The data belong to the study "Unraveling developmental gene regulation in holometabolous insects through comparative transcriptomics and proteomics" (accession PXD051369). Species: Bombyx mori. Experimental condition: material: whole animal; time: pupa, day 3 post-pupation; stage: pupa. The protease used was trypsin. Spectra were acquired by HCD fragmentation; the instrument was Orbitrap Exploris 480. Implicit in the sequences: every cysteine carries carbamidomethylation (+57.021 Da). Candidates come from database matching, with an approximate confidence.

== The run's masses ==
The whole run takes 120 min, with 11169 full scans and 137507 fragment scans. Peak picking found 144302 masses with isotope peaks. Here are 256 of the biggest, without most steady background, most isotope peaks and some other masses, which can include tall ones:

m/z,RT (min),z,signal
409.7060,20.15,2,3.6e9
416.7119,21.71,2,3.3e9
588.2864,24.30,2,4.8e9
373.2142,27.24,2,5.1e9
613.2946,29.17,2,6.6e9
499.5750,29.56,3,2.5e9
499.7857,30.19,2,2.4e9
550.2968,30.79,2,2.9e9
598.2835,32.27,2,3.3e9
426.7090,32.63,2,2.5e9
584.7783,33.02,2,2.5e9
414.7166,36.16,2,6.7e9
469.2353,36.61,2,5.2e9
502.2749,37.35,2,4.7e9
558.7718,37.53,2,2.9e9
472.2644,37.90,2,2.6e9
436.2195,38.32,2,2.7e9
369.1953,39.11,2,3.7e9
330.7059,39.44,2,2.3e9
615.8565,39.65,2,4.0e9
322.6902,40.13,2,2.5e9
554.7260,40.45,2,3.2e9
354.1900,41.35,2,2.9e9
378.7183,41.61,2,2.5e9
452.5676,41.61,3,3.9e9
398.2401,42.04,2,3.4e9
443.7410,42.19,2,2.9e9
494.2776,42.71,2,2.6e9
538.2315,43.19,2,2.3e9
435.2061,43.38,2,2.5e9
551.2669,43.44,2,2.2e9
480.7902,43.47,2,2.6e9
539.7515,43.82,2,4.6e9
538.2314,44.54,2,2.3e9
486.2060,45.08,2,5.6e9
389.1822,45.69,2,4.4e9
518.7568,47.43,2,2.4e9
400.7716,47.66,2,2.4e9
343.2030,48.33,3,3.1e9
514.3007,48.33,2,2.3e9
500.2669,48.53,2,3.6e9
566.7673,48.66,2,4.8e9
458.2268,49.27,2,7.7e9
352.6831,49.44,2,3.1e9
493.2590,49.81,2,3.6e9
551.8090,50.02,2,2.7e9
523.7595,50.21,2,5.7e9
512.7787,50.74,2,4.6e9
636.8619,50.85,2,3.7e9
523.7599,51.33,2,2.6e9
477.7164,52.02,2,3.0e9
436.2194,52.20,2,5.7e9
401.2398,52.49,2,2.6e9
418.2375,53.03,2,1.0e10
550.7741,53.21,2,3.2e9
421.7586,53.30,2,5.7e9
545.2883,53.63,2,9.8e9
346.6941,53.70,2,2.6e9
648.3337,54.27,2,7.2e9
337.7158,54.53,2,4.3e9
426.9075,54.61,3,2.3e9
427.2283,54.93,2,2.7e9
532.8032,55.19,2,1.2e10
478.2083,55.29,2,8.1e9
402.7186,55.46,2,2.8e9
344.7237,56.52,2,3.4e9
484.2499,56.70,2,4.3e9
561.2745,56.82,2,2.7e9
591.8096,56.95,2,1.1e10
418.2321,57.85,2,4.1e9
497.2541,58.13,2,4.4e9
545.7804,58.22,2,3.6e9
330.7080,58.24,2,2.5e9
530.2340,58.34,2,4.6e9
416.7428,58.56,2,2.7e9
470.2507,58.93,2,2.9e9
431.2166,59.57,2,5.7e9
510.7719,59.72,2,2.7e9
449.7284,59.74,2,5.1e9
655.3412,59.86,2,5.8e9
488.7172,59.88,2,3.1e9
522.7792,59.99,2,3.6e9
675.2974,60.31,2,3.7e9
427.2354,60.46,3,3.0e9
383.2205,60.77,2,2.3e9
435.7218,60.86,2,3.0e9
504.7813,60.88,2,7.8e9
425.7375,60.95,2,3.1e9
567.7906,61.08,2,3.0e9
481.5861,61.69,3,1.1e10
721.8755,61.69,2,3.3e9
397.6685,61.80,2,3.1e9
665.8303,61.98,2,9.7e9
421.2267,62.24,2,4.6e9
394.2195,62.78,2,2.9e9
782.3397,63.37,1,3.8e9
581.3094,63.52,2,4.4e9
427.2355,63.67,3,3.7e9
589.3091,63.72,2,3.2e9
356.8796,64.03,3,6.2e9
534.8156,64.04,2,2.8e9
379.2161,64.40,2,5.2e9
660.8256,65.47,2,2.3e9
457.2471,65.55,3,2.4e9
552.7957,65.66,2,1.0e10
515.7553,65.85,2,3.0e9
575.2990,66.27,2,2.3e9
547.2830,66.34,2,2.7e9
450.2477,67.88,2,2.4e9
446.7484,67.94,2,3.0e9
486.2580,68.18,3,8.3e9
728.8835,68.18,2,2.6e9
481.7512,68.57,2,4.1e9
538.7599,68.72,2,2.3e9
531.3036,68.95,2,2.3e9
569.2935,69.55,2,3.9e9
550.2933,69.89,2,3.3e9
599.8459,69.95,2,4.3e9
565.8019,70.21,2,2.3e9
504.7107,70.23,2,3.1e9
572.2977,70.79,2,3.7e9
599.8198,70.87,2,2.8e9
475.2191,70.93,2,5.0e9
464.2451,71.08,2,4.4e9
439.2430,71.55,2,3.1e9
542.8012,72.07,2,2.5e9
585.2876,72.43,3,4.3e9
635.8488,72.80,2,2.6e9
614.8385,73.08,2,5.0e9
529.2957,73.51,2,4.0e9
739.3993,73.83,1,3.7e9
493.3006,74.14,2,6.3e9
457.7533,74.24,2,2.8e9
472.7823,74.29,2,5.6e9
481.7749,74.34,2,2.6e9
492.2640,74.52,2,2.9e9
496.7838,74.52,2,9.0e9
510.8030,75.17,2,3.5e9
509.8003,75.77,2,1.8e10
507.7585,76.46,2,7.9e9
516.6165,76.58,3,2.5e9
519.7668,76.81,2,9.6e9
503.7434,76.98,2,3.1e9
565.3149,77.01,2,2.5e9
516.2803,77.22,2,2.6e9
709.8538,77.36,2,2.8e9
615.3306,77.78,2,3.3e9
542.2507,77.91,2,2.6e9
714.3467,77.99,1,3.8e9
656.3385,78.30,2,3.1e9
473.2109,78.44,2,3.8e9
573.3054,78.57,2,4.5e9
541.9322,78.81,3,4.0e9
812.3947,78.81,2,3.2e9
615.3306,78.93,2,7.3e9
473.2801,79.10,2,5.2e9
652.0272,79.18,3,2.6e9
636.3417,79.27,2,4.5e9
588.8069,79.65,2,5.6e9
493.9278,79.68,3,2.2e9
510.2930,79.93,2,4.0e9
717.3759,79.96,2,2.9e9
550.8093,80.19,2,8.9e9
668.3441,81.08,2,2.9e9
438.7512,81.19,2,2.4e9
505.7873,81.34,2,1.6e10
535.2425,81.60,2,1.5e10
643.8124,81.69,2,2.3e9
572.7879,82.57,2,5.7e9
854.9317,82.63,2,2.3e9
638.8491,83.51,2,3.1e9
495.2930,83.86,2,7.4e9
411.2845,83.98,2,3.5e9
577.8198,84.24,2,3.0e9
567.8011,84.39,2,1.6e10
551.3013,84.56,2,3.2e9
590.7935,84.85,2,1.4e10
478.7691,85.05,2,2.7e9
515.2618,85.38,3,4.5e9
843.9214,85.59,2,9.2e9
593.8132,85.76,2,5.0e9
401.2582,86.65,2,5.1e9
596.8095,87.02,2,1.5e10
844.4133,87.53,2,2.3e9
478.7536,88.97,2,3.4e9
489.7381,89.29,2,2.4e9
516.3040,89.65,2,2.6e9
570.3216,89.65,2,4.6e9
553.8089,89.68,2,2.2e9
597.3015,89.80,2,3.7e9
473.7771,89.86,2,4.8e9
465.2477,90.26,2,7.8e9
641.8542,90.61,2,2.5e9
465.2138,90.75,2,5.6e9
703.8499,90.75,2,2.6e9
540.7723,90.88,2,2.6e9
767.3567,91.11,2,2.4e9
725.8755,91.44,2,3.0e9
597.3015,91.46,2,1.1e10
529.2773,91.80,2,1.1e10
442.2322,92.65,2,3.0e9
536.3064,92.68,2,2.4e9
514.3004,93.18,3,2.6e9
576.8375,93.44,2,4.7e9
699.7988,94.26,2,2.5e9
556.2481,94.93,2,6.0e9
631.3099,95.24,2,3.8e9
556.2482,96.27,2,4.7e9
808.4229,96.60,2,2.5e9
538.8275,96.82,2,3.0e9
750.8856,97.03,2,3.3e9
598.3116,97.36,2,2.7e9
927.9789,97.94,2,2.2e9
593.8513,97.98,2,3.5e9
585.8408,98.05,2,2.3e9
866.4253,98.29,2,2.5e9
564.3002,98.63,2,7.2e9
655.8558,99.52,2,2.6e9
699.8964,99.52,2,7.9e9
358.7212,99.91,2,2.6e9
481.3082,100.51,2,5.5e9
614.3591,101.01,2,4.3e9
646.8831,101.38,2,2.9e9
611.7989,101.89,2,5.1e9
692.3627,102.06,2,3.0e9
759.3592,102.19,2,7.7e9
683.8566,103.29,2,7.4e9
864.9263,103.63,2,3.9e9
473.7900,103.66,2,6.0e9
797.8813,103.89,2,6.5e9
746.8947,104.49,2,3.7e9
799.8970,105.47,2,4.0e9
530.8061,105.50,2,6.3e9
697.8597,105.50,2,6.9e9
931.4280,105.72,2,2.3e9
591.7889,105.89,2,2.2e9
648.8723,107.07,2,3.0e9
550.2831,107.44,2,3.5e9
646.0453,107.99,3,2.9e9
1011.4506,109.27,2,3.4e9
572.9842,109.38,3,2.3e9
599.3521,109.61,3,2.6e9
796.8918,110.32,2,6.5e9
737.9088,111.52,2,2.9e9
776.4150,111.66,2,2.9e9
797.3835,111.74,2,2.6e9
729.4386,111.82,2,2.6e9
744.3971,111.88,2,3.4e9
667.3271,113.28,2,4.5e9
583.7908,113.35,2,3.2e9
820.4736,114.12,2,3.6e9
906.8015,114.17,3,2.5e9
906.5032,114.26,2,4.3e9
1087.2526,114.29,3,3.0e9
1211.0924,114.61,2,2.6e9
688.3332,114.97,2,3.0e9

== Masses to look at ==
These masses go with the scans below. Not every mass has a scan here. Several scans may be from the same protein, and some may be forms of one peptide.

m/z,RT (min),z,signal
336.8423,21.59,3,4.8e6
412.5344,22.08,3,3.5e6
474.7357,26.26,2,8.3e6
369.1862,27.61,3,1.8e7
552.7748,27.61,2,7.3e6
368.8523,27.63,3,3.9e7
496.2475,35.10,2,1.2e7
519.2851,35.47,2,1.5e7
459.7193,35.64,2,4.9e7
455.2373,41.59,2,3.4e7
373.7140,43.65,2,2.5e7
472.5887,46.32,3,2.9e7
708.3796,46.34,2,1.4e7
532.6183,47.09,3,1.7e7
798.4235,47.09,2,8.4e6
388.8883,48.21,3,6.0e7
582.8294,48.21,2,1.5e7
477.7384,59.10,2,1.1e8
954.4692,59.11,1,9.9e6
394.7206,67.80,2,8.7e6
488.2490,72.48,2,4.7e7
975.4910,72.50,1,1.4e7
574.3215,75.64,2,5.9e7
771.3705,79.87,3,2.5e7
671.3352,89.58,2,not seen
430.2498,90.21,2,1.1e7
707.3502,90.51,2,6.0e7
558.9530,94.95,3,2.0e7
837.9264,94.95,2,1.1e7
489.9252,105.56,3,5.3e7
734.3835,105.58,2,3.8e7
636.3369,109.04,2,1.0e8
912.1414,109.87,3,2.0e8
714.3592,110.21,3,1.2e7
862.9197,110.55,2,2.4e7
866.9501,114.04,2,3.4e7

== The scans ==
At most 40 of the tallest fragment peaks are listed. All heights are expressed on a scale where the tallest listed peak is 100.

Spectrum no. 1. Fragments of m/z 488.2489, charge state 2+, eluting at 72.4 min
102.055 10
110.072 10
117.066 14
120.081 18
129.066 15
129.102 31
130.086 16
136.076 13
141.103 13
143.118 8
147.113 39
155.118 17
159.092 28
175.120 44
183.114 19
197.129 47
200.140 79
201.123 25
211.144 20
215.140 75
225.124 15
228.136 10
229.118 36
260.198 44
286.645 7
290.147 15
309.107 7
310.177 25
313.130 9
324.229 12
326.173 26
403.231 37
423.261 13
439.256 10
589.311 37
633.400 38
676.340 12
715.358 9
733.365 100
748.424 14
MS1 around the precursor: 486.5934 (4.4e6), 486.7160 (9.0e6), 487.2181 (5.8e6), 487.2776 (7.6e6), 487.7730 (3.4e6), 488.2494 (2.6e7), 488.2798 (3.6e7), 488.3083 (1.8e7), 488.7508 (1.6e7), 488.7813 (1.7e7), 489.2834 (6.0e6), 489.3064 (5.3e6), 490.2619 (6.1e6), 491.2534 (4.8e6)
Assigned peaks: 175.120 y_1 +R; 290.147 y_2 +D; 403.231 y_3 +L; 589.311 y_4 +W; 676.340 y_5 +S; 733.365 y_6 +G; 286.645 y_4-NH3++; 715.358 y_6-H2O; 225.124 b_2-H2O; 102.055 a_1; 215.140 a_2; 159.092 imm W
Call: EIGSWLDR
Reliability: 99%
Next best: none in contention

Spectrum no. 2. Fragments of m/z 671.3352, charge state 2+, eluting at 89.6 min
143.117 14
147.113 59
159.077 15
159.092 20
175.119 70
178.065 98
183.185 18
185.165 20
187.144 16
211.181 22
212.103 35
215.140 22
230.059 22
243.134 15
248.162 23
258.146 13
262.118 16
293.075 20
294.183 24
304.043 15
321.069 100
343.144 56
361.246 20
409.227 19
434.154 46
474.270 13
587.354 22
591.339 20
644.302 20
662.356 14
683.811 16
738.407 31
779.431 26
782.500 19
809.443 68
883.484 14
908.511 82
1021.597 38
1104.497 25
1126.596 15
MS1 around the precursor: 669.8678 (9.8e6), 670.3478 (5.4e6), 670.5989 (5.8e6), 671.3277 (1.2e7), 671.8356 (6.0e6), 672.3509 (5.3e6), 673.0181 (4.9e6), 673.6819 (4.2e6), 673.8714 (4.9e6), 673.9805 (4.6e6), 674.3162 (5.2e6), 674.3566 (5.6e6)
Assigned peaks: 147.113 y_1 +K; 248.162 y_2 +T; 361.246 y_3 +L; 591.339 y_5 +TE; 738.407 y_6 +F; 809.443 y_7 +A; 908.511 y_8 +V; 1021.597 y_9 +I; 321.069 b_2 +CC; 434.154 b_3 +I; 293.075 a_2; 187.144 internal-LT-CO; 215.140 internal-LT; 243.134 internal-EL
Call: CCIVAFTELTK
Reliability: 90%
Next best: none in contention

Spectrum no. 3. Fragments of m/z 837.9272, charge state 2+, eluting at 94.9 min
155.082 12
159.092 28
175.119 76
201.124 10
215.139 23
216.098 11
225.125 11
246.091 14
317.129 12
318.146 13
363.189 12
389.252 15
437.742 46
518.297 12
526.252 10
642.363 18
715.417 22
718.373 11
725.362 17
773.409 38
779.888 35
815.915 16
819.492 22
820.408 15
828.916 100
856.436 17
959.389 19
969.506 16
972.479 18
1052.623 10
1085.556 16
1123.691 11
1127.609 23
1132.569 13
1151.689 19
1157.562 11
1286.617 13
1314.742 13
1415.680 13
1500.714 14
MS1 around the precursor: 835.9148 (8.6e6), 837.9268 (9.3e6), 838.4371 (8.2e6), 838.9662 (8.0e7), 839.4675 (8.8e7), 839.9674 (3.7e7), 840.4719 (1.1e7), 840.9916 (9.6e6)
Assigned peaks: 175.119 y_1 +R; 389.252 y_3 +TL; 518.297 y_4 +E; 718.373 y_6 +AE; 437.742 y_7++ +R; 773.409 y_13++; 1157.562 b_10; 1286.617 b_11 +E; 972.479 y_8-NH3; 1085.556 y_9-NH3; 1415.680 y_12-NH3; 225.125 b_2-H2O; 215.139 a_2; 828.916 precursor-H2O++; 159.092 imm W
Call: EIGSWLDRAEETLR
Reliability: 90%
Next best: none in contention

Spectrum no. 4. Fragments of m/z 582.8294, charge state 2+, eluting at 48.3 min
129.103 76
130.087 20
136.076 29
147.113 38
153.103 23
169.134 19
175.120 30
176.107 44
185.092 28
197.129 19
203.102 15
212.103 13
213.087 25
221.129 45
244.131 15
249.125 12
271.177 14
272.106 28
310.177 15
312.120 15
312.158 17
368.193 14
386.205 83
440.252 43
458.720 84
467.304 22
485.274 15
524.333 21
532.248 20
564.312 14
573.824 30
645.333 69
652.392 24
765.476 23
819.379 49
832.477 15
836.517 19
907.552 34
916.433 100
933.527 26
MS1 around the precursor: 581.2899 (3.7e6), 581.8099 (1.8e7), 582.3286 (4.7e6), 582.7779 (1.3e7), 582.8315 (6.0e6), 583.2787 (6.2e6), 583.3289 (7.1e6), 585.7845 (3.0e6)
Assigned peaks: 175.120 y_1 +R; 524.333 y_4 +HLV; 652.392 y_5 +Q; 765.476 y_6 +L; 836.517 y_7 +A; 907.552 y_8 +A; 312.120 b_3-NH3; 573.824 precursor-H2O++
Call: QEAALQHLVR
Reliability: 99%
Next best: none in contention

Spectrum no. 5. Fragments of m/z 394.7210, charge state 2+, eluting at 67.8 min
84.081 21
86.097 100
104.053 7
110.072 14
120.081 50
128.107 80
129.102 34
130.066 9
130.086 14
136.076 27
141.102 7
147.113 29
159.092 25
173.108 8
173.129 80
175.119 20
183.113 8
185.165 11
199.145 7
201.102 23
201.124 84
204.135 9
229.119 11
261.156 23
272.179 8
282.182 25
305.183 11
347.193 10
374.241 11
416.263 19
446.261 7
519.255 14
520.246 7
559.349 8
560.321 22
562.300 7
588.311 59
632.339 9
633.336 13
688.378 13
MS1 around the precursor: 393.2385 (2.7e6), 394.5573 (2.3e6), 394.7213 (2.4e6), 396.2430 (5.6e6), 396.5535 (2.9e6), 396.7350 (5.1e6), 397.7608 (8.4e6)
Assigned peaks: 147.113 y_1 +K; 204.135 y_2 +G; 305.183 y_3 +T; 562.300 y_5 +AW; 633.336 y_6 +A; 129.102 y_1-H2O; 130.086 y_1-NH3; 128.107 a_1; 199.145 a_2; 84.081 imm K-NH3; 86.097 imm L/I; 159.092 imm W
Call: (ac)-LAAWTGK
Reliability: 75%
Next best: none in contention

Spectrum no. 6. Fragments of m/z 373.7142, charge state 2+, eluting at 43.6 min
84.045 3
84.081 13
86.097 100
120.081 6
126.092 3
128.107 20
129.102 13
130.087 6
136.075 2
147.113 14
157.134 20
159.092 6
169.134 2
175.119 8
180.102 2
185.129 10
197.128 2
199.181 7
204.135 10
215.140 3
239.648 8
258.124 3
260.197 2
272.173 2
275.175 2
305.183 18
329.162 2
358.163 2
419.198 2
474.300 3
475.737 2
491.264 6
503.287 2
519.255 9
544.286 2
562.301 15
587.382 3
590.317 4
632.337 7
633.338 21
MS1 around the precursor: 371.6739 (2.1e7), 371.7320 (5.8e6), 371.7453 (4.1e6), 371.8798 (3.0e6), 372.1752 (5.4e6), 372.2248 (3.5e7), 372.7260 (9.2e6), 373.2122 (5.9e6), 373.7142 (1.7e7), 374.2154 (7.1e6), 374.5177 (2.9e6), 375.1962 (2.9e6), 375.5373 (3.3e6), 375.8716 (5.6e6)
Assigned peaks: 147.113 y_1 +K; 204.135 y_2 +G; 305.183 y_3 +T; 491.264 y_4 +W; 562.301 y_5 +A; 633.338 y_6 +A; 185.129 b_2 +LA; 129.102 y_1-H2O; 130.087 y_1-NH3; 544.286 y_5-H2O; 157.134 a_2; 258.124 internal-AW; 329.162 internal-AAW; 84.081 imm K-NH3; 86.097 imm L/I; 159.092 imm W
Call: LAAWTGK
Reliability: 99%
Next best: none in contention

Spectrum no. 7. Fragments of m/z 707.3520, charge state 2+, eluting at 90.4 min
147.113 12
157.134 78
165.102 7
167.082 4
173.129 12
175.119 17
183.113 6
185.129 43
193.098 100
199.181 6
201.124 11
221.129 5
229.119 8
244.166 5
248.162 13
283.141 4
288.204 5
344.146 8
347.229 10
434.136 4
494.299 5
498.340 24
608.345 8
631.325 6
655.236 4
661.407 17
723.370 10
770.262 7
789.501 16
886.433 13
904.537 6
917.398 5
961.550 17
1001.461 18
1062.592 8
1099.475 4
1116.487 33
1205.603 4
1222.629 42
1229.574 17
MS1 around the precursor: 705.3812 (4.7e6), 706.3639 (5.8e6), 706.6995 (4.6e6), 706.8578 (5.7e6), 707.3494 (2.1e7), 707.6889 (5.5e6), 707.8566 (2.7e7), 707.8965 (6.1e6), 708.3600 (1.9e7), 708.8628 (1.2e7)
Assigned peaks: 147.113 y_1 +K; 248.162 y_2 +T; 347.229 y_3 +V; 494.299 y_4 +F; 608.345 y_5 +N; 723.370 y_6 +D; 886.433 y_7 +Y; 1001.461 y_8 +D; 1116.487 y_9 +D; 1229.574 y_10 +L; 185.129 b_2 +AL; 157.134 a_2; 173.129 internal-VT-CO; 183.113 internal-VT-H2O; 201.124 internal-VT; 229.119 internal-LD; 344.146 internal-LDD
Call: ALLDDYDNFVTK
Reliability: 99%
Next best: none in contention

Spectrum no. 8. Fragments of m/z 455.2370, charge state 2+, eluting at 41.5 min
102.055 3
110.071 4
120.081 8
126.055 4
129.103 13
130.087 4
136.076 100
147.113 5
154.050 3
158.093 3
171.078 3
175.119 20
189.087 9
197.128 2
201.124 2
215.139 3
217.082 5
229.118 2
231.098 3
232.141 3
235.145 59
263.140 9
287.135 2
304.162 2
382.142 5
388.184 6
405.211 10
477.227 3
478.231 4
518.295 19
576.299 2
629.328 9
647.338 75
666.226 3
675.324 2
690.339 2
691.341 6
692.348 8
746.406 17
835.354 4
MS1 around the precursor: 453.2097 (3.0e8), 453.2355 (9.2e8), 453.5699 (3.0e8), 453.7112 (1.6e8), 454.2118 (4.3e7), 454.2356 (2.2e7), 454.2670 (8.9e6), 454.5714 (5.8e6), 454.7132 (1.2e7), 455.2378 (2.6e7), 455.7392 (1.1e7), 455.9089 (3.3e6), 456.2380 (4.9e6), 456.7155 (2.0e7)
Assigned peaks: 175.119 y_1 +R; 304.162 y_2 +E; 405.211 y_3 +T; 518.295 y_4 +I; 647.338 y_5 +E; 746.406 y_6 +V; 263.140 b_2 +YV; 158.093 y_1-NH3; 287.135 y_2-NH3; 388.184 y_3-NH3; 629.328 y_5-H2O; 235.145 a_2; 197.128 internal-IT-H2O; 201.124 internal-VE-CO; 215.139 internal-IT; 229.118 internal-VE; 231.098 internal-TE; 102.055 imm E; 136.076 imm Y
Call: YVEITER
Reliability: 99%
Next best: none in contention

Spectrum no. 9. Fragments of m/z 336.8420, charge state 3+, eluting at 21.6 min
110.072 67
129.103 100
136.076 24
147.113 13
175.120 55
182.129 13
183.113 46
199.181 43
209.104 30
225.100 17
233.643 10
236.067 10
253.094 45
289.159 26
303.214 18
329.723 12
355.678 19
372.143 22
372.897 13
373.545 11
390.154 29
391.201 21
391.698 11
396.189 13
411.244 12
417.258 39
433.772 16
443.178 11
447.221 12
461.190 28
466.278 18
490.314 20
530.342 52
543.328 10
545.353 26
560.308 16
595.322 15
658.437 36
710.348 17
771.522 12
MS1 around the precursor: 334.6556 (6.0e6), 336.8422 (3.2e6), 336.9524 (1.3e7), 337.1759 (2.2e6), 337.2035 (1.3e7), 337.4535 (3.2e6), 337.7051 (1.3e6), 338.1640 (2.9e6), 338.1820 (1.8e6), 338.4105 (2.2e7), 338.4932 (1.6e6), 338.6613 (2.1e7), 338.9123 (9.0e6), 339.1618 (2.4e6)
Assigned peaks: 175.120 y_1 +R; 303.214 y_2 +K; 466.278 y_3 +Y; 233.643 y_3++; 595.322 y_4 +E; 710.348 y_5 +D; 355.678 y_5++; 391.201 y_6++ +A; 289.159 y_4-H2O++; 396.189 b_4-H2O; 136.076 imm Y
Call: QVADEYKR
Reliability: 99%
Next best: none in contention

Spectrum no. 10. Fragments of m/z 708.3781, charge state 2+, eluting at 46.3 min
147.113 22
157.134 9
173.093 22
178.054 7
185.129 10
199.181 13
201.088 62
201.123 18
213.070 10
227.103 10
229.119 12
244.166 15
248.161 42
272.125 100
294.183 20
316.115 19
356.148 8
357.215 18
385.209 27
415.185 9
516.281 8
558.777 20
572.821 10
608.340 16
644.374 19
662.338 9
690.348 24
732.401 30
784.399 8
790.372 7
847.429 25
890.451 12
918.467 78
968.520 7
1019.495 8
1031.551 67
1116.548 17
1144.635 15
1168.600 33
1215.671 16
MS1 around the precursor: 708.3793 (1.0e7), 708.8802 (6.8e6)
Assigned peaks: 147.113 y_1 +K; 248.161 y_2 +T; 732.401 y_6; 847.429 y_7 +D; 918.467 y_8 +A; 1031.551 y_9 +L; 516.281 y_9++; 1144.635 y_10 +L; 572.821 y_10++; 1215.671 y_11 +A; 608.340 y_11++; 201.088 b_2 +AE; 272.125 b_3 +A; 385.209 b_4 +L; 1168.600 b_11; 173.093 a_2; 357.215 a_4; 157.134 internal-AL-CO; 185.129 internal-AL
Call: AEALLADNRVDTK
Reliability: 99%
Next best: none in contention
Probable second peptide in the scan: EVAPEEVTSTEPK (2+), giving 229.119 b_2; 244.166 y_2; 662.338 y_6; 890.451 y_8; 1019.495 y_9; 1116.548 y_10

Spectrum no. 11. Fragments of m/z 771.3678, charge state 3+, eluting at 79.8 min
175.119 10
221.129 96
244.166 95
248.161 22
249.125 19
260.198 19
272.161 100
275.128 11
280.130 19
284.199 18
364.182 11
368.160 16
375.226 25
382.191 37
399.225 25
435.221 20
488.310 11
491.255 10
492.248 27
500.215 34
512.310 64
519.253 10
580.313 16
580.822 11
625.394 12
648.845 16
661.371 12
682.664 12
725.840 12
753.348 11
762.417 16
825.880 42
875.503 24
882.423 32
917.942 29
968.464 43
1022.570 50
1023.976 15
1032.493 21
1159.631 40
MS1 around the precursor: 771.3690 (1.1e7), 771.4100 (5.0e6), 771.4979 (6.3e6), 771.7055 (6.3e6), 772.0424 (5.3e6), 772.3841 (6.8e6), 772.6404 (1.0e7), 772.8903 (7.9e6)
Assigned peaks: 248.161 y_2 +TK; 725.840 y_12++; 825.880 y_14++ +AE; 882.423 y_15++ +I; 917.942 y_16++ +A; 968.464 y_17++ +T; 1032.493 y_18++ +Q; 249.125 b_2 +TF; 1023.976 b_18-H2O++; 221.129 a_2
Call: TFQTAIAEMPRDEVETNMTK
Reliability: 90%
Next best: none in contention

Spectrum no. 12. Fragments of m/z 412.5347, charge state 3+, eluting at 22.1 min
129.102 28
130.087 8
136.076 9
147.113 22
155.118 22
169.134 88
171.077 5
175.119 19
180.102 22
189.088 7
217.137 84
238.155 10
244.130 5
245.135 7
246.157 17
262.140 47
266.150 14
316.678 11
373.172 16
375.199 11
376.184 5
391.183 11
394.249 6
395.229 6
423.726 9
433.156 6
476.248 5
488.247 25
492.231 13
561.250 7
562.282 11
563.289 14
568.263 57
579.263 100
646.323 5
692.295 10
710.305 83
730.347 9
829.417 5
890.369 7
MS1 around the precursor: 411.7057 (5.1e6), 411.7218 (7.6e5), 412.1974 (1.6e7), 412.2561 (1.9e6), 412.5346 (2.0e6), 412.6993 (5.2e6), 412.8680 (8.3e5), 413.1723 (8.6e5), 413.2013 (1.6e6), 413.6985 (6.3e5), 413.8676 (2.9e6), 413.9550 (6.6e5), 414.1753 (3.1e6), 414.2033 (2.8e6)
Assigned peaks: 175.119 y_1 +R; 246.157 y_2 +A; 375.199 y_3 +E; 476.248 y_4 +T; 316.678 y_5++ +R; 423.726 y_7++ +VD; 488.247 y_8++ +E; 568.263 y_9++ +C; 730.347 y_6-NH3; 829.417 y_7-NH3
Call: VCEVDRTEAR via the M+1 peak
Reliability: 99%
Next best: none in contention

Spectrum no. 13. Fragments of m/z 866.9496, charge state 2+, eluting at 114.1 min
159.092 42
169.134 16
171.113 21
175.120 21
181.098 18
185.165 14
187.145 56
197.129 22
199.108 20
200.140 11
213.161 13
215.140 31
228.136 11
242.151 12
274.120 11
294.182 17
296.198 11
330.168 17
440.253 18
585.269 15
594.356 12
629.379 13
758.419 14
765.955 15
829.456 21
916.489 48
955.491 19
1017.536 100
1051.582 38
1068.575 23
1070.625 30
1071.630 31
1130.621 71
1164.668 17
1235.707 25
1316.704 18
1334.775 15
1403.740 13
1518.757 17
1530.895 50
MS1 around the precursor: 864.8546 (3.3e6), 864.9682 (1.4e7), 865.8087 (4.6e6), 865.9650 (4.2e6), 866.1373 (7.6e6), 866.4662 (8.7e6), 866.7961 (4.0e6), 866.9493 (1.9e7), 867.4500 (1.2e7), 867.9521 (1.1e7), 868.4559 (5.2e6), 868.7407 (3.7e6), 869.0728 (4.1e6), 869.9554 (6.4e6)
Assigned peaks: 175.120 y_1 +R; 629.379 y_5; 758.419 y_6 +E; 829.456 y_7 +A; 916.489 y_8 +S; 1017.536 y_9 +T; 1130.621 y_10 +L; 1316.704 y_11 +W; 1403.740 y_12 +S; 1518.757 y_13 +D; 215.140 b_2 +TL; 330.168 b_3 +D; 197.129 b_2-H2O; 585.269 b_5-H2O; 187.145 a_2; 200.140 internal-NL-CO; 228.136 internal-NL; 274.120 internal-SW; 159.092 imm W
Call: TLDSWLTSAENLLNR
Reliability: 99%
Next best: none in contention

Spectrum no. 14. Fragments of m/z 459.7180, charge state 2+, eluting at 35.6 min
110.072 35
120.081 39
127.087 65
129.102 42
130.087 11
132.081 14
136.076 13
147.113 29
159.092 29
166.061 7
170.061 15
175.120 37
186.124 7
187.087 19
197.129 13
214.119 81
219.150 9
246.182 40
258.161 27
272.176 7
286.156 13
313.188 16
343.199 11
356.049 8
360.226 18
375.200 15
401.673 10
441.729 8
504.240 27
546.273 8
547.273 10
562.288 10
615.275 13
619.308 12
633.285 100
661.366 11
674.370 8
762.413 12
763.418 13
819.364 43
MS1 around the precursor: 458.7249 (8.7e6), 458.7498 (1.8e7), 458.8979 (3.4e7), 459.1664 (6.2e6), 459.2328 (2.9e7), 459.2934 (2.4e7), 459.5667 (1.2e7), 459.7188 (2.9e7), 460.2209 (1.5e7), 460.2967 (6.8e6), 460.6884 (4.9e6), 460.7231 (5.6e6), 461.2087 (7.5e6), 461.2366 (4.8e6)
Assigned peaks: 175.120 y_1 +R; 375.200 y_3 +AE; 504.240 y_4 +E; 633.285 y_5 +E; 819.364 y_6 +W; 286.156 b_2 +VW; 615.275 b_5 +EEA; 401.673 y_6-NH3++; 258.161 a_2; 159.092 imm W
Call: VWEEAER
Reliability: 99%
Next best: none in contention

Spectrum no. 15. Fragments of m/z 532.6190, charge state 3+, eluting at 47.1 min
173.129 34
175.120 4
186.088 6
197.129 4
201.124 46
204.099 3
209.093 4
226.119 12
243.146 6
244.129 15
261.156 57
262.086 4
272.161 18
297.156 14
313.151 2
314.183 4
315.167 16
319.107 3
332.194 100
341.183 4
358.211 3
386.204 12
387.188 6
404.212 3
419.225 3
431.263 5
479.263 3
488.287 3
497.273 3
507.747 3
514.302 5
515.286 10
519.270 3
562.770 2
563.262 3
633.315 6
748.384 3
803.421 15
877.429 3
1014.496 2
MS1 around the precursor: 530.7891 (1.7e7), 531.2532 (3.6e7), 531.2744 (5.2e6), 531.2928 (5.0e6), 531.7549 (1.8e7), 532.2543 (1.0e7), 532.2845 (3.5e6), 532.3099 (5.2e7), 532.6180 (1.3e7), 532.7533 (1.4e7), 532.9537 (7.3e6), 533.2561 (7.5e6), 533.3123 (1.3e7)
Assigned peaks: 332.194 y_3 +GQK; 419.225 y_4 +S; 748.384 y_7 +SLE; 877.429 y_8 +E; 1014.496 y_9 +H; 507.747 y_9++; 314.183 y_3-H2O; 315.167 y_3-NH3; 562.770 y_10-H2O++; 563.262 y_10-NH3++; 387.188 internal-LESG
Call: QLLVQHESLESGQK
Reliability: 90%
Next best: none in contention
Probable second peptide in the scan: TCGLNAICR (2+), giving 175.120 y_1; 262.086 b_2; 319.107 b_3; 519.270 y_4; 633.315 y_5; 803.421 y_7

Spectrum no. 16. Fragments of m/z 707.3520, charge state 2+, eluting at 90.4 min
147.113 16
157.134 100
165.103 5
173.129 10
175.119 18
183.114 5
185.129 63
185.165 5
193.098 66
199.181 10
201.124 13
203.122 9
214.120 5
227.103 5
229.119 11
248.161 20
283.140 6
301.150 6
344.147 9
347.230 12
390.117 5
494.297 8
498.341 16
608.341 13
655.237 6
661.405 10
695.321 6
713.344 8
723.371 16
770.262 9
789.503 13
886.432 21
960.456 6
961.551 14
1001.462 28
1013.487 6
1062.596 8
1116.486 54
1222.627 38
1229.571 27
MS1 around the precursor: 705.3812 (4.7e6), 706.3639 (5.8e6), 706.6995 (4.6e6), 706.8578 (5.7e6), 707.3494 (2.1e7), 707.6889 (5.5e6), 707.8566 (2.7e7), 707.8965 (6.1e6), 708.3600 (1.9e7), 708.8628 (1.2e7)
The same precursor as scan 7 and at about the same time. Shared peaks include scan 7's y_3, y_4, y_5, y_6, y_7, y_8, y_9 and y_10.
Assigned peaks: 147.113 y_1 +K; 248.161 y_2 +T; 347.230 y_3 +V; 494.297 y_4 +F; 608.341 y_5 +N; 723.371 y_6 +D; 886.432 y_7 +Y; 1001.462 y_8 +D; 1116.486 y_9 +D; 1229.571 y_10 +L; 185.129 b_2 +AL; 157.134 a_2; 173.129 internal-VT-CO; 183.114 internal-VT-H2O; 201.124 internal-VT; 229.119 internal-LD; 344.147 internal-LDD
Call: ALLDDYDNFVTK
Reliability: 99%
Next best: none in contention

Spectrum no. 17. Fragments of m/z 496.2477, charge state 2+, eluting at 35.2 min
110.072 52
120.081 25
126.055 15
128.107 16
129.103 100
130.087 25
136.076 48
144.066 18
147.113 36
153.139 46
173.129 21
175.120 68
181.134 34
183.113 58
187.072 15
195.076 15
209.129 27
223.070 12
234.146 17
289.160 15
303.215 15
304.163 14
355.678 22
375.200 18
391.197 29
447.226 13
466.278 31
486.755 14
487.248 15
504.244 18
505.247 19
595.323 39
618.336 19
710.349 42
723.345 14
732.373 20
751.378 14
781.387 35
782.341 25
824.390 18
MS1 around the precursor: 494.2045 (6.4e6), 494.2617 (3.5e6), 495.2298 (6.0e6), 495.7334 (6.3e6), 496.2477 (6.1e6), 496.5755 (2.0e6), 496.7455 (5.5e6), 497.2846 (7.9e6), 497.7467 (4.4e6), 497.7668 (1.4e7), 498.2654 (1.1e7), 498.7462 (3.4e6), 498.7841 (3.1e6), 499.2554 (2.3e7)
Against scan 9, the neutral mass is about 17.02 Da lighter. The peaks in common include that scan's y_1, y_2, y_3, y_4, y_5, y_5++ and y_6++.
Assigned peaks: 175.120 y_1 +R; 303.215 y_2 +K; 466.278 y_3 +Y; 595.323 y_4 +E; 710.349 y_5 +D; 355.678 y_5++; 781.387 y_6 +A; 391.197 y_6++; 289.160 y_4-H2O++; 183.113 a_2; 136.076 imm Y
Call: (pyro)-QVADEYKR
Reliability: 99%
Next best: none in contention

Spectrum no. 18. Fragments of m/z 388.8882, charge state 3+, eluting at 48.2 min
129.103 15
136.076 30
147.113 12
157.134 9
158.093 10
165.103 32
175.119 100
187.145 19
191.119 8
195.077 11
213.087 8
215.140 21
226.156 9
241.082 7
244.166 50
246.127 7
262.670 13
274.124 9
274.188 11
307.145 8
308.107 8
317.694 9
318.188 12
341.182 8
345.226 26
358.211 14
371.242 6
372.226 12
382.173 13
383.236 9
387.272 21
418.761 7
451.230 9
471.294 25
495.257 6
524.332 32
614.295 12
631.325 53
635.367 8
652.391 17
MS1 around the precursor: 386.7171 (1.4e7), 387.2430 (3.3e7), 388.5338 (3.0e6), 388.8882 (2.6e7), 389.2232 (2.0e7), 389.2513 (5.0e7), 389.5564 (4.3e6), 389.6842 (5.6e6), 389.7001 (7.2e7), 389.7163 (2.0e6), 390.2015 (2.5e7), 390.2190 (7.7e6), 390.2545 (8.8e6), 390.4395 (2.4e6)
The same neutral mass as scan 4, at another charge and at about the same time. The peaks in common include scan 4's y_1, y_4 and y_5.
Assigned peaks: 175.119 y_1 +R; 274.188 y_2 +V; 387.272 y_3 +L; 524.332 y_4 +H; 262.670 y_4++; 652.391 y_5 +Q; 418.761 y_7++ +AL; 158.093 y_1-NH3; 635.367 y_5-NH3; 318.188 y_5-NH3++; 241.082 b_2-NH3; 382.173 b_4-H2O; 495.257 b_5-H2O
Call: QEAALQHLVR
Reliability: 99%
Next best: none in contention

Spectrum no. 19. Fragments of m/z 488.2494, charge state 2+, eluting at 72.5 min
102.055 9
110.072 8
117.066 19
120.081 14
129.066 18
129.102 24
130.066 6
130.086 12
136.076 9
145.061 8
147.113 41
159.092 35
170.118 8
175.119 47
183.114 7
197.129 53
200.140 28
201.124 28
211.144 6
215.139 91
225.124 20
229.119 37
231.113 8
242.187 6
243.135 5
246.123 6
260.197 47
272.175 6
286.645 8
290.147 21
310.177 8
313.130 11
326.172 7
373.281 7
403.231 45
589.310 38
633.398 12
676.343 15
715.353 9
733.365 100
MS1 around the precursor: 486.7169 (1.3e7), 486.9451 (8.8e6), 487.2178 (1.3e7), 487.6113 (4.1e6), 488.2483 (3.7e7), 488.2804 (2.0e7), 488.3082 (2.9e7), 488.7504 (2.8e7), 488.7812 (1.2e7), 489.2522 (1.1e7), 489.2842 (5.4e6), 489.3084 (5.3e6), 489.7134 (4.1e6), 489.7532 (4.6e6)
Same precursor as scan 1 and at about the same time. The peaks in common include scan 1's y_1, y_2, y_3, y_4, y_5 and y_6.
Assigned peaks: 175.119 y_1 +R; 290.147 y_2 +D; 403.231 y_3 +L; 589.310 y_4 +W; 676.343 y_5 +S; 733.365 y_6 +G; 243.135 b_2 +EI; 286.645 y_4-NH3++; 715.353 y_6-H2O; 225.124 b_2-H2O; 102.055 a_1; 215.139 a_2; 117.066 internal-GS-CO; 145.061 internal-GS; 201.124 internal-LD-CO; 229.119 internal-LD; 159.092 imm W
Call: EIGSWLDR
Reliability: 99%
Next best: none in contention

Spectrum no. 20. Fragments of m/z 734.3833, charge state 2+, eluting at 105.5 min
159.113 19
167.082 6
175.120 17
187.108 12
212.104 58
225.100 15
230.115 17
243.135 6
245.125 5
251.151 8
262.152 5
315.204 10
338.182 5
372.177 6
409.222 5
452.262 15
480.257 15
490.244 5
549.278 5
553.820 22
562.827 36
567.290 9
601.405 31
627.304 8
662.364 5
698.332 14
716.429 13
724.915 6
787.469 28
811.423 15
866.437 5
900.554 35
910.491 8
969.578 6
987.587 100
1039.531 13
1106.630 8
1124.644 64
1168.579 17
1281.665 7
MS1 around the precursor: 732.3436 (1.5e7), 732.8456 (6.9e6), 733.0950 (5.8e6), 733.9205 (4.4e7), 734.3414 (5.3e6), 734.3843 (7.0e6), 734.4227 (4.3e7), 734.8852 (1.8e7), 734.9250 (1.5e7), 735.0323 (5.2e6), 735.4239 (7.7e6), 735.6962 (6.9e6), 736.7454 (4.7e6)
Assigned peaks: 175.120 y_1 +R; 490.244 y_3 +WE; 627.304 y_4 +H; 698.332 y_5 +A; 811.423 y_6 +I; 910.491 y_7 +V; 1039.531 y_8 +E; 1168.579 y_9 +E; 1281.665 y_10 +L; 187.108 b_2 +SV; 159.113 a_2
Call: SVLEEVIAHWER
Reliability: 99%
Next best: none in contention
Probable second peptide in the scan: ASAIHSLADLLLSR (2+), giving 230.115 b_3; 262.152 y_2; 480.257 b_5; 567.290 b_6; 601.405 y_5; 716.429 y_6; 787.469 y_7; 866.437 b_9; 900.554 y_8; 987.587 y_9; 1124.644 y_10

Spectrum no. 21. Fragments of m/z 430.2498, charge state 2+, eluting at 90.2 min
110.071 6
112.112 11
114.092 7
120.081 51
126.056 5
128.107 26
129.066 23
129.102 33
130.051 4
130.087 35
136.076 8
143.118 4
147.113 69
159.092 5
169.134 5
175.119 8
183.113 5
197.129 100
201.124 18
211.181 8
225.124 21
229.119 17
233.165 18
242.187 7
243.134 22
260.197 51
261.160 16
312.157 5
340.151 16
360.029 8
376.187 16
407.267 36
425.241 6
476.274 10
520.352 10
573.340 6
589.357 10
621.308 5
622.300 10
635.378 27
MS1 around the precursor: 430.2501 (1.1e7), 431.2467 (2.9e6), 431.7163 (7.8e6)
Assigned peaks: 147.113 y_1 +K; 260.197 y_2 +L; 407.267 y_3 +F; 520.352 y_4 +L; 635.378 y_5 +D; 225.124 b_2 +E(-h2o)I; 340.151 b_3 +D; 129.102 y_1-H2O; 130.087 y_1-NH3; 242.187 y_2-H2O; 197.129 a_2; 312.157 a_3; 201.124 internal-ID-CO; 229.119 internal-ID; 233.165 internal-LF-CO; 261.160 internal-LF; 376.187 internal-DLF; 120.081 imm F
Call: E(-h2o)IDLFLK
Reliability: 50%
Next best: EID(-h2o)LFLK, probability 35%
Too few site-determining ions to place the modification firmly.

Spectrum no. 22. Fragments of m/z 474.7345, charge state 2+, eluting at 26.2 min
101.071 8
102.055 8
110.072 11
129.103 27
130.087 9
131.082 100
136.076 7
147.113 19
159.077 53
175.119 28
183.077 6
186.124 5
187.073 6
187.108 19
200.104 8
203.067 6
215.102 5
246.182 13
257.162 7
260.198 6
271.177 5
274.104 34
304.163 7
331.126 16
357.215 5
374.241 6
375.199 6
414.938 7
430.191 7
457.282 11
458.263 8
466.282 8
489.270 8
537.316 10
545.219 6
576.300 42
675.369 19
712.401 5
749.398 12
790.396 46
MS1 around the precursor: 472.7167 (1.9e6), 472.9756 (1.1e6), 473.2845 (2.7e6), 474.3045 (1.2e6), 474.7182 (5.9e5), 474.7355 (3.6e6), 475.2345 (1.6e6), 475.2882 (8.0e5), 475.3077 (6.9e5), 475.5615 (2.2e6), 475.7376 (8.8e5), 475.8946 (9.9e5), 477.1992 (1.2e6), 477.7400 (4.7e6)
Assigned peaks: 147.113 y_1 +K; 246.182 y_2 +V; 374.241 y_3 +Q; 489.270 y_4 +D; 576.300 y_5 +S; 675.369 y_6 +V; 790.396 y_7 +D; 159.077 b_2 +SA; 274.104 b_3 +D; 129.103 y_1-H2O; 130.087 y_1-NH3; 357.215 y_3-NH3; 131.082 a_2; 187.073 internal-AD; 187.108 internal-VS; 203.067 internal-SD; 215.102 internal-DV; 331.126 internal-SDQ; 101.071 imm Q
Call: SADVSDQVK
Reliability: 99%
Next best: none in contention

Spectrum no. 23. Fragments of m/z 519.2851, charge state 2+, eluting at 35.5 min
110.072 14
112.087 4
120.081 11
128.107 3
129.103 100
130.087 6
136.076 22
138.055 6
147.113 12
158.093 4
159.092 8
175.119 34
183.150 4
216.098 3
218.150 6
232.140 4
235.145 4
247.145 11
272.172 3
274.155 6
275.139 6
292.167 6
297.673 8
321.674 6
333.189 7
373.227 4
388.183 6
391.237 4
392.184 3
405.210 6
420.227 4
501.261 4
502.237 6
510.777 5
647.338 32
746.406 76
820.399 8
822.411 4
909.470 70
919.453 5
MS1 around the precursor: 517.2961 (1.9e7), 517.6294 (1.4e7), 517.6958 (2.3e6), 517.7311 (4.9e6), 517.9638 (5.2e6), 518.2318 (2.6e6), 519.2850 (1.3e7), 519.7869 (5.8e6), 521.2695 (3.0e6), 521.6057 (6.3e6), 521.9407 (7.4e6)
Against scan 8, this peptide measures about 128.10 Da heavier. Shared peaks include that scan's y_1, y_3, y_5 and y_6. Shifted by that mass: scan 8's b_2 to 391.237 (b_3 here).
Assigned peaks: 175.119 y_1 +R; 405.210 y_3 +TE; 647.338 y_5 +EI; 746.406 y_6 +V; 909.470 y_7 +Y; 292.167 b_2 +KY; 391.237 b_3 +V; 158.093 y_1-NH3; 388.183 y_3-NH3; 274.155 b_2-H2O; 275.139 b_2-NH3; 373.227 b_3-H2O; 510.777 precursor-NH3++; 392.184 internal-YVE; 112.087 imm R-NH3; 136.076 imm Y
Call: KYVEITER
Reliability: 90%
Next best: none in contention

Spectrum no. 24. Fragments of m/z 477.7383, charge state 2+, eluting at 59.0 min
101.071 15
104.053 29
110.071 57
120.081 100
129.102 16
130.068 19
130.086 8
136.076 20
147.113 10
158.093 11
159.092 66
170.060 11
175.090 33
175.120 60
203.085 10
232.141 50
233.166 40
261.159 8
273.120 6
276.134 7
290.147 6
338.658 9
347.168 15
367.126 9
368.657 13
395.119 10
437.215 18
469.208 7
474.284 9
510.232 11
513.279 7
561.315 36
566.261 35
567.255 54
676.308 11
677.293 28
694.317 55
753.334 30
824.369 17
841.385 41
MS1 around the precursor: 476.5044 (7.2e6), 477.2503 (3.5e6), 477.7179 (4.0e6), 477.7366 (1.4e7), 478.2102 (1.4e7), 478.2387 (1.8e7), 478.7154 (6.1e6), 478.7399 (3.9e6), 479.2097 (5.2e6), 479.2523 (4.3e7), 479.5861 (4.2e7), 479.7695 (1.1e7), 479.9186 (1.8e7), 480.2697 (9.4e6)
Assigned peaks: 175.120 y_1 +R; 290.147 y_2 +D; 437.215 y_3 +F; 566.261 y_4 +E; 694.317 y_5 +Q; 841.385 y_6 +F; 261.159 b_2 +IF; 158.093 y_1-NH3; 273.120 y_2-NH3; 676.308 y_5-H2O; 677.293 y_5-NH3; 338.658 y_5-H2O++; 233.166 a_2; 276.134 internal-FQ; 101.071 imm Q; 120.081 imm F
Call: IFQEFDR
Reliability: 99%
Next best: none in contention

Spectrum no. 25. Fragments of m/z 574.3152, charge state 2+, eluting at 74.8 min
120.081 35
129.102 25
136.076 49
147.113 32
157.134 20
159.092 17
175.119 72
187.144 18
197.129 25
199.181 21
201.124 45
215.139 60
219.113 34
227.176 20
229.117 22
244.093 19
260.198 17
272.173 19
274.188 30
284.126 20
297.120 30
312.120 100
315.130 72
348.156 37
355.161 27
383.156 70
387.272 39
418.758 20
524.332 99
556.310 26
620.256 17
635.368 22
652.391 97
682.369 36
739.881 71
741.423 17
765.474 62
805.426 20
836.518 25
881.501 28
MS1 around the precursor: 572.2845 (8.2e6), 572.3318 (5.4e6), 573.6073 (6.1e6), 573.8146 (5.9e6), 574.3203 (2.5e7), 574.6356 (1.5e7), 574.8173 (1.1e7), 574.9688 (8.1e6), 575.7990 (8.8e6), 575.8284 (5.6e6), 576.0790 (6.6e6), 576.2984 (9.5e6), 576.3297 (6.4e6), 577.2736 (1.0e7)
Compared with scan 18, the neutral mass is about 17.03 Da lighter. The peaks in common include scan 18's y_1, y_2, y_3, y_4, y_5 and y_7++.
Assigned peaks: 175.119 y_1 +R; 274.188 y_2 +V; 387.272 y_3 +L; 524.332 y_4 +H; 652.391 y_5 +Q; 765.474 y_6 +L; 836.518 y_7 +A; 418.758 y_7++; 312.120 b_3 +(pyro)-QEA; 383.156 b_4 +A; 635.368 y_5-NH3; 284.126 a_3; 355.161 a_4
Call: (pyro)-QEAALQHLVR
Reliability: 99%
Next best: none in contention

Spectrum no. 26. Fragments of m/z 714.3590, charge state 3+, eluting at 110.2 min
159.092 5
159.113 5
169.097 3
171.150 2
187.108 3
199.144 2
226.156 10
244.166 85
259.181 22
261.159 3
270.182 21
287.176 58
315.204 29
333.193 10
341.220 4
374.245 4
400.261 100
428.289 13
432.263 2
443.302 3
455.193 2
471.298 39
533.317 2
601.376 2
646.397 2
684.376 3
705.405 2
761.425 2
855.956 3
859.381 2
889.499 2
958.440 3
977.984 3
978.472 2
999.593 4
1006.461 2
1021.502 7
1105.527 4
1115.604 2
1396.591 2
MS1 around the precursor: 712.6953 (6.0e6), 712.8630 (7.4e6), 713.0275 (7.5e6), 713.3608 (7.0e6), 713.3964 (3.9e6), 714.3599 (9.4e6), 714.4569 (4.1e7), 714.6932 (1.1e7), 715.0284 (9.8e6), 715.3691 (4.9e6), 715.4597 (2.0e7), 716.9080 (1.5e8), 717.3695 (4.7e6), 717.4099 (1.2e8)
Assigned peaks: 333.193 y_2 +WK; 432.263 y_3 +V; 533.317 y_4 +T; 646.397 y_5 +L; 761.425 y_6 +D; 889.499 y_7 +Q; 855.956 y_13++; 977.984 y_15++ +ED; 1021.502 y_16++ +S; 187.108 b_2 +VS; 958.440 b_8; 1105.527 b_9 +F; 169.097 b_2-H2O; 159.113 a_2; 159.092 imm W
Call: VSEDERLEFFQDLTVWK
Reliability: 90%
Next best: none in contention

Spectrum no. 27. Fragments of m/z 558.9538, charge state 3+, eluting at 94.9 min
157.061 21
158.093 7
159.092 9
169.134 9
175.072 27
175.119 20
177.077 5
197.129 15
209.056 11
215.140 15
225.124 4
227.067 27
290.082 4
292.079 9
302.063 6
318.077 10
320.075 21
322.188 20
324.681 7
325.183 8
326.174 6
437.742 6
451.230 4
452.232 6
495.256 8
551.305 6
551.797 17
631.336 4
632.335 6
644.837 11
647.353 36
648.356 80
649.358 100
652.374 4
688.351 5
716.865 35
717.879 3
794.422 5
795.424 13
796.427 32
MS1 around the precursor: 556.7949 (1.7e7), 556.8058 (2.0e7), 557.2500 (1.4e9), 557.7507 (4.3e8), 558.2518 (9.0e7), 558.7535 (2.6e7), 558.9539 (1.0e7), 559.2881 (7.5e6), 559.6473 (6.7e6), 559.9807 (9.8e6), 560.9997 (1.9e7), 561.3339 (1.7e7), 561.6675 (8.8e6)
Assigned peaks: 175.119 y_1 +R; 437.742 y_7++; 495.256 y_8++ +D; 551.797 y_9++ +L; 644.837 y_10++ +W; 688.351 y_11++ +S; 716.865 y_12++ +G; 158.093 y_1-NH3; 225.124 b_2-H2O; 215.140 a_2; 159.092 imm W
Call: EIGSWLDRAEETLR
Reliability: 99%
Next best: none in contention

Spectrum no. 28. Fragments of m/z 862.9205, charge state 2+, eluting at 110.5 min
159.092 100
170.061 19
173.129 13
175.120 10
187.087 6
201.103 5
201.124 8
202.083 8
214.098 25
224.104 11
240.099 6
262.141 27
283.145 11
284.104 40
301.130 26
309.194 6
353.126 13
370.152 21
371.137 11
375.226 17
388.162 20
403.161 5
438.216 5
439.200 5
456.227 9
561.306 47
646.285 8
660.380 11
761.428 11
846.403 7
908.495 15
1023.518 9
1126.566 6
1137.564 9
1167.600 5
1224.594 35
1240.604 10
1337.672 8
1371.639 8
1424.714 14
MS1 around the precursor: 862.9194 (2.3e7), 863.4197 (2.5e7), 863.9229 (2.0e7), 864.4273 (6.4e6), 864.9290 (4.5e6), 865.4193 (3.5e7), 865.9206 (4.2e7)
Assigned peaks: 262.141 y_2 +DK; 375.226 y_3 +L; 561.306 y_4 +W; 660.380 y_5 +V; 761.428 y_6 +T; 908.495 y_7 +F; 1023.518 y_8 +D; 1137.564 y_9 +N; 1224.594 y_10 +S; 1337.672 y_11 +I; 1424.714 y_12 +S; 301.130 b_2 +WN; 388.162 b_3 +S; 284.104 b_2-NH3; 370.152 b_3-H2O; 371.137 b_3-NH3; 173.129 internal-SI-CO; 201.124 internal-SI; 202.083 internal-NS; 159.092 imm W
Call: WNSISNDFTVWLDK
Reliability: 99%
Next best: none in contention

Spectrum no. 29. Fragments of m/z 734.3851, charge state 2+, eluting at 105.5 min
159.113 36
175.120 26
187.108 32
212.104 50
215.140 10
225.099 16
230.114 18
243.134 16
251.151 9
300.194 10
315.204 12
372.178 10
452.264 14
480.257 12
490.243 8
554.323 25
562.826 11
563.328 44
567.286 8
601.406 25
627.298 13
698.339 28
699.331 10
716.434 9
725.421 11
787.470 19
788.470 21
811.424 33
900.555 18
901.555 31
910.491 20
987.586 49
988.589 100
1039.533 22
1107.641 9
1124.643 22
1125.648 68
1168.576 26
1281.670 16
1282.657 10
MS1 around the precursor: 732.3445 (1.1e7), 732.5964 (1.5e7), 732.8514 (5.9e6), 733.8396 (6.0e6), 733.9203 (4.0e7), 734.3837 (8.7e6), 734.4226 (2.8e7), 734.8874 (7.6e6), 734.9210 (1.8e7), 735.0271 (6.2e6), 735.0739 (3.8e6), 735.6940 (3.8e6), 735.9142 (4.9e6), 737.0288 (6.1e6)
The same precursor as scan 20 and at about the same time. Recurring here: that scan's y_3, y_4, y_5, y_6, y_7, y_8, y_9 and y_10.
Assigned peaks: 175.120 y_1 +R; 490.243 y_3 +WE; 627.298 y_4 +H; 698.339 y_5 +A; 811.424 y_6 +I; 910.491 y_7 +V; 1039.533 y_8 +E; 1168.576 y_9 +E; 1281.670 y_10 +L; 187.108 b_2 +SV; 300.194 b_3 +L; 159.113 a_2; 372.178 internal-LEE
Call: SVLEEVIAHWER
Reliability: 99%
Next best: none in contention
Probable second peptide in the scan: ASAIHSLADLLLSR (2+), giving 230.114 b_3; 480.257 b_5; 567.286 b_6; 601.406 y_5; 716.434 y_6; 787.470 y_7; 900.555 y_8; 987.586 y_9; 1124.643 y_10

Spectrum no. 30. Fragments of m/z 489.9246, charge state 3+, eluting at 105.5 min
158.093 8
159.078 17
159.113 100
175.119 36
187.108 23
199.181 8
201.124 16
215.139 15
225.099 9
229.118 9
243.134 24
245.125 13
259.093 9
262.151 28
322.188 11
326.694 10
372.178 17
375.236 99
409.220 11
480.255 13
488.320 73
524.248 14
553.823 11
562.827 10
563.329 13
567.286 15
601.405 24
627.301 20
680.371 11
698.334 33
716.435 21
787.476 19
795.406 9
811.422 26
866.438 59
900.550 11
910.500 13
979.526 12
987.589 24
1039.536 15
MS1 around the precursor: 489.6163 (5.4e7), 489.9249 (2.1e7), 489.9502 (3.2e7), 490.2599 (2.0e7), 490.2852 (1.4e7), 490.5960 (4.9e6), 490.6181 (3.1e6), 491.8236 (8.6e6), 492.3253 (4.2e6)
Same neutral mass as scan 20, in a different charge state and at about the same time. The peaks in common include that scan's b_2, y_1, y_4, y_5, y_6, y_7 and y_8.
Assigned peaks: 175.119 y_1 +R; 627.301 y_4 +HWE; 698.334 y_5 +A; 811.422 y_6 +I; 910.500 y_7 +V; 1039.536 y_8 +E; 187.108 b_2 +SV; 158.093 y_1-NH3; 159.113 a_2; 322.188 internal-IAH; 372.178 internal-LEE
Call: SVLEEVIAHWER
Reliability: 99%
Next best: none in contention
Probable second peptide in the scan: ASAIHSLADLLLSR (3+), giving 159.078 b_2; 262.151 y_2; 375.236 y_3; 480.255 b_5; 488.320 y_4; 567.286 b_6; 601.405 y_5; 680.371 b_7; 716.435 y_6; 866.438 b_9; 900.550 y_8; 979.526 b_10; 987.589 y_9

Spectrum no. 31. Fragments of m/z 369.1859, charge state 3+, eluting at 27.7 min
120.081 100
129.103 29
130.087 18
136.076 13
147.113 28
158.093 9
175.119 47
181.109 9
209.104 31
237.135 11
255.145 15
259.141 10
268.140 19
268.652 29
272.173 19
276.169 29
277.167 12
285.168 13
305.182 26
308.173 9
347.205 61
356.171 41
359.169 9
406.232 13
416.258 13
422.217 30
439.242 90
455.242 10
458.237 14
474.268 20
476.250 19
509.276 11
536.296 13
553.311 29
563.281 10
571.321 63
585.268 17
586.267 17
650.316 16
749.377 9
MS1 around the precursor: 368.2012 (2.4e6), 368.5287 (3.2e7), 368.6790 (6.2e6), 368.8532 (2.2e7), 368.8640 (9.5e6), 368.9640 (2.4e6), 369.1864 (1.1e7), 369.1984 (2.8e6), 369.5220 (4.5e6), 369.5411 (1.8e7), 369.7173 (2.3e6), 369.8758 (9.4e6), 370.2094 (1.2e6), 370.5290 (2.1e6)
Assigned peaks: 175.119 y_1 +R; 276.169 y_2 +T; 347.205 y_3 +A; 476.250 y_4 +E; 563.281 y_5 +S; 650.316 y_6 +S; 749.377 y_7 +V; 356.171 b_3 +FAH; 455.242 b_4 +V; 158.093 y_1-NH3; 259.141 y_2-NH3; 458.237 y_4-H2O; 308.173 internal-AHV; 120.081 imm F
Call: FAHVSSEATR via the M+1 peak
Reliability: 99%
Next best: none in contention

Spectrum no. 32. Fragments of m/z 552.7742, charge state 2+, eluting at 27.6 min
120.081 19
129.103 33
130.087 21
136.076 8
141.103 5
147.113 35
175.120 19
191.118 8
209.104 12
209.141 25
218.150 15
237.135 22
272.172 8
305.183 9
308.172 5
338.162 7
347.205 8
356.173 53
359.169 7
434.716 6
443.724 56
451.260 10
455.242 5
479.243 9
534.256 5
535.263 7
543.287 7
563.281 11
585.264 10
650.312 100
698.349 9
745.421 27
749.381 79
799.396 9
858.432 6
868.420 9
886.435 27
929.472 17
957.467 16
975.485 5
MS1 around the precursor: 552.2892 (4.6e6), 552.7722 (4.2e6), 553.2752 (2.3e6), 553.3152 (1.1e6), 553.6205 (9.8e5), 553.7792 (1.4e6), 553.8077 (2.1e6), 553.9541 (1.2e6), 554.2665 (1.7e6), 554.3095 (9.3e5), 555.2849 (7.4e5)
Assigned peaks: 175.120 y_1 +R; 347.205 y_3 +AT; 563.281 y_5 +SE; 650.312 y_6 +S; 749.381 y_7 +V; 886.435 y_8 +H; 443.724 y_8++; 479.243 y_9++ +A; 356.173 b_3 +FAH; 455.242 b_4 +V; 434.716 y_8-H2O++; 338.162 b_3-H2O; 191.118 a_2; 209.104 internal-AH; 209.141 internal-HV-CO; 237.135 internal-HV; 308.172 internal-AHV; 120.081 imm F
Call: FAHVSSEATR
Reliability: 99%
Next best: none in contention

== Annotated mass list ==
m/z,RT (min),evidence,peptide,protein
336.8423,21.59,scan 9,QVADEYKR,Nesprin-1 (A0A8R2LZD3)
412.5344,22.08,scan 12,VCEVDRTEAR via the M+1 peak,Nesprin-1 (A0A8R2LZD3)
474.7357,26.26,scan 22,SADVSDQVK,Nesprin-1 (A0A8R2LZD3)
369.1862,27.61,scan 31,FAHVSSEATR via the M+1 peak,Nesprin-1 (A0A8R2LZD3)
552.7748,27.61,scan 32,FAHVSSEATR,Nesprin-1 (A0A8R2LZD3)
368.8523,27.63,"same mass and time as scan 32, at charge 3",FAHVSSEATR,Nesprin-1 (A0A8R2LZD3)
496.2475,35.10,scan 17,(pyro)-QVADEYKR,Nesprin-1 (A0A8R2LZD3)
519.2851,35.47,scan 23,KYVEITER,Nesprin-1 (A0A8R2LZD3)
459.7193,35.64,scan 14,VWEEAER,Nesprin-1 (A0A8R2LZD3)
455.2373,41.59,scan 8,YVEITER,Nesprin-1 (A0A8R2LZD3)
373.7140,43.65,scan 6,LAAWTGK,Nesprin-1 (A0A8R2LZD3)
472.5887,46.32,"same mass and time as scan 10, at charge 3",AEALLADNRVDTK,Nesprin-1 (A0A8R2LZD3)
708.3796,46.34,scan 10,AEALLADNRVDTK,Nesprin-1 (A0A8R2LZD3)
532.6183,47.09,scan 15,QLLVQHESLESGQK,Nesprin-1 (A0A8R2LZD3)
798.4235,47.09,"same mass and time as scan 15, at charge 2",QLLVQHESLESGQK,Nesprin-1 (A0A8R2LZD3)
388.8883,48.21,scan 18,QEAALQHLVR,Nesprin-1 (A0A8R2LZD3)
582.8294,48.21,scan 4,QEAALQHLVR,Nesprin-1 (A0A8R2LZD3)
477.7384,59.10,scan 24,IFQEFDR,Nesprin-1 (A0A8R2LZD3)
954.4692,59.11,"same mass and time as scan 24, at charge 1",IFQEFDR,Nesprin-1 (A0A8R2LZD3)
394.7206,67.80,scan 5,(ac)-LAAWTGK (uncertain),"Nesprin-1 (A0A8R2LZD3), if the peptide is right"
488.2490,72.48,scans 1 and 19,EIGSWLDR,Nesprin-1 (A0A8R2LZD3)
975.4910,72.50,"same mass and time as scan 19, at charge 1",EIGSWLDR,Nesprin-1 (A0A8R2LZD3)
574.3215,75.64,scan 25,(pyro)-QEAALQHLVR,Nesprin-1 (A0A8R2LZD3)
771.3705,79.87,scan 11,TFQTAIAEMPRDEVETNMTK,Nesprin-1 (A0A8R2LZD3)
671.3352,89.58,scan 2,CCIVAFTELTK,Nesprin-1 (A0A8R2LZD3)
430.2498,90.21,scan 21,E(-h2o)IDLFLK (site uncertain),Nesprin-1 (A0A8R2LZD3)
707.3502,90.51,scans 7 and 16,ALLDDYDNFVTK,Nesprin-1 (A0A8R2LZD3)
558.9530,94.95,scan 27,EIGSWLDRAEETLR,Nesprin-1 (A0A8R2LZD3)
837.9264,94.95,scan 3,EIGSWLDRAEETLR,Nesprin-1 (A0A8R2LZD3)
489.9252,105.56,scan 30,SVLEEVIAHWER,Nesprin-1 (A0A8R2LZD3)
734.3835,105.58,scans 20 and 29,SVLEEVIAHWER,Nesprin-1 (A0A8R2LZD3)
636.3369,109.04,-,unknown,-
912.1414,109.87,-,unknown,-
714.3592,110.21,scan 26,VSEDERLEFFQDLTVWK,Nesprin-1 (A0A8R2LZD3)
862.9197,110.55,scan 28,WNSISNDFTVWLDK,Nesprin-1 (A0A8R2LZD3)
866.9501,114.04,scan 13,TLDSWLTSAENLLNR,Nesprin-1 (A0A8R2LZD3)

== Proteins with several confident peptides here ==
- Scans 1, 2, 3, 4, 6, 7, 8, 9, 10, 11, 12, 13, 14, 15, 16, 17, 18, 19, 20, 21, 22, 23, 24, 25, 26, 27, 28, 29, 30, 31 and 32: 22 peptides of Nesprin-1 (A0A8R2LZD3). These scans cover residues 634-644, 647-653, 662-673, 676-682, 689-713, 731-756, 763-779, 807-814, 818-824, 844-858, 894-913, 937-964, 1014-1022, 1031-1050 and 1069-1081 of its 16957 residues. Scan 5 may belong here too.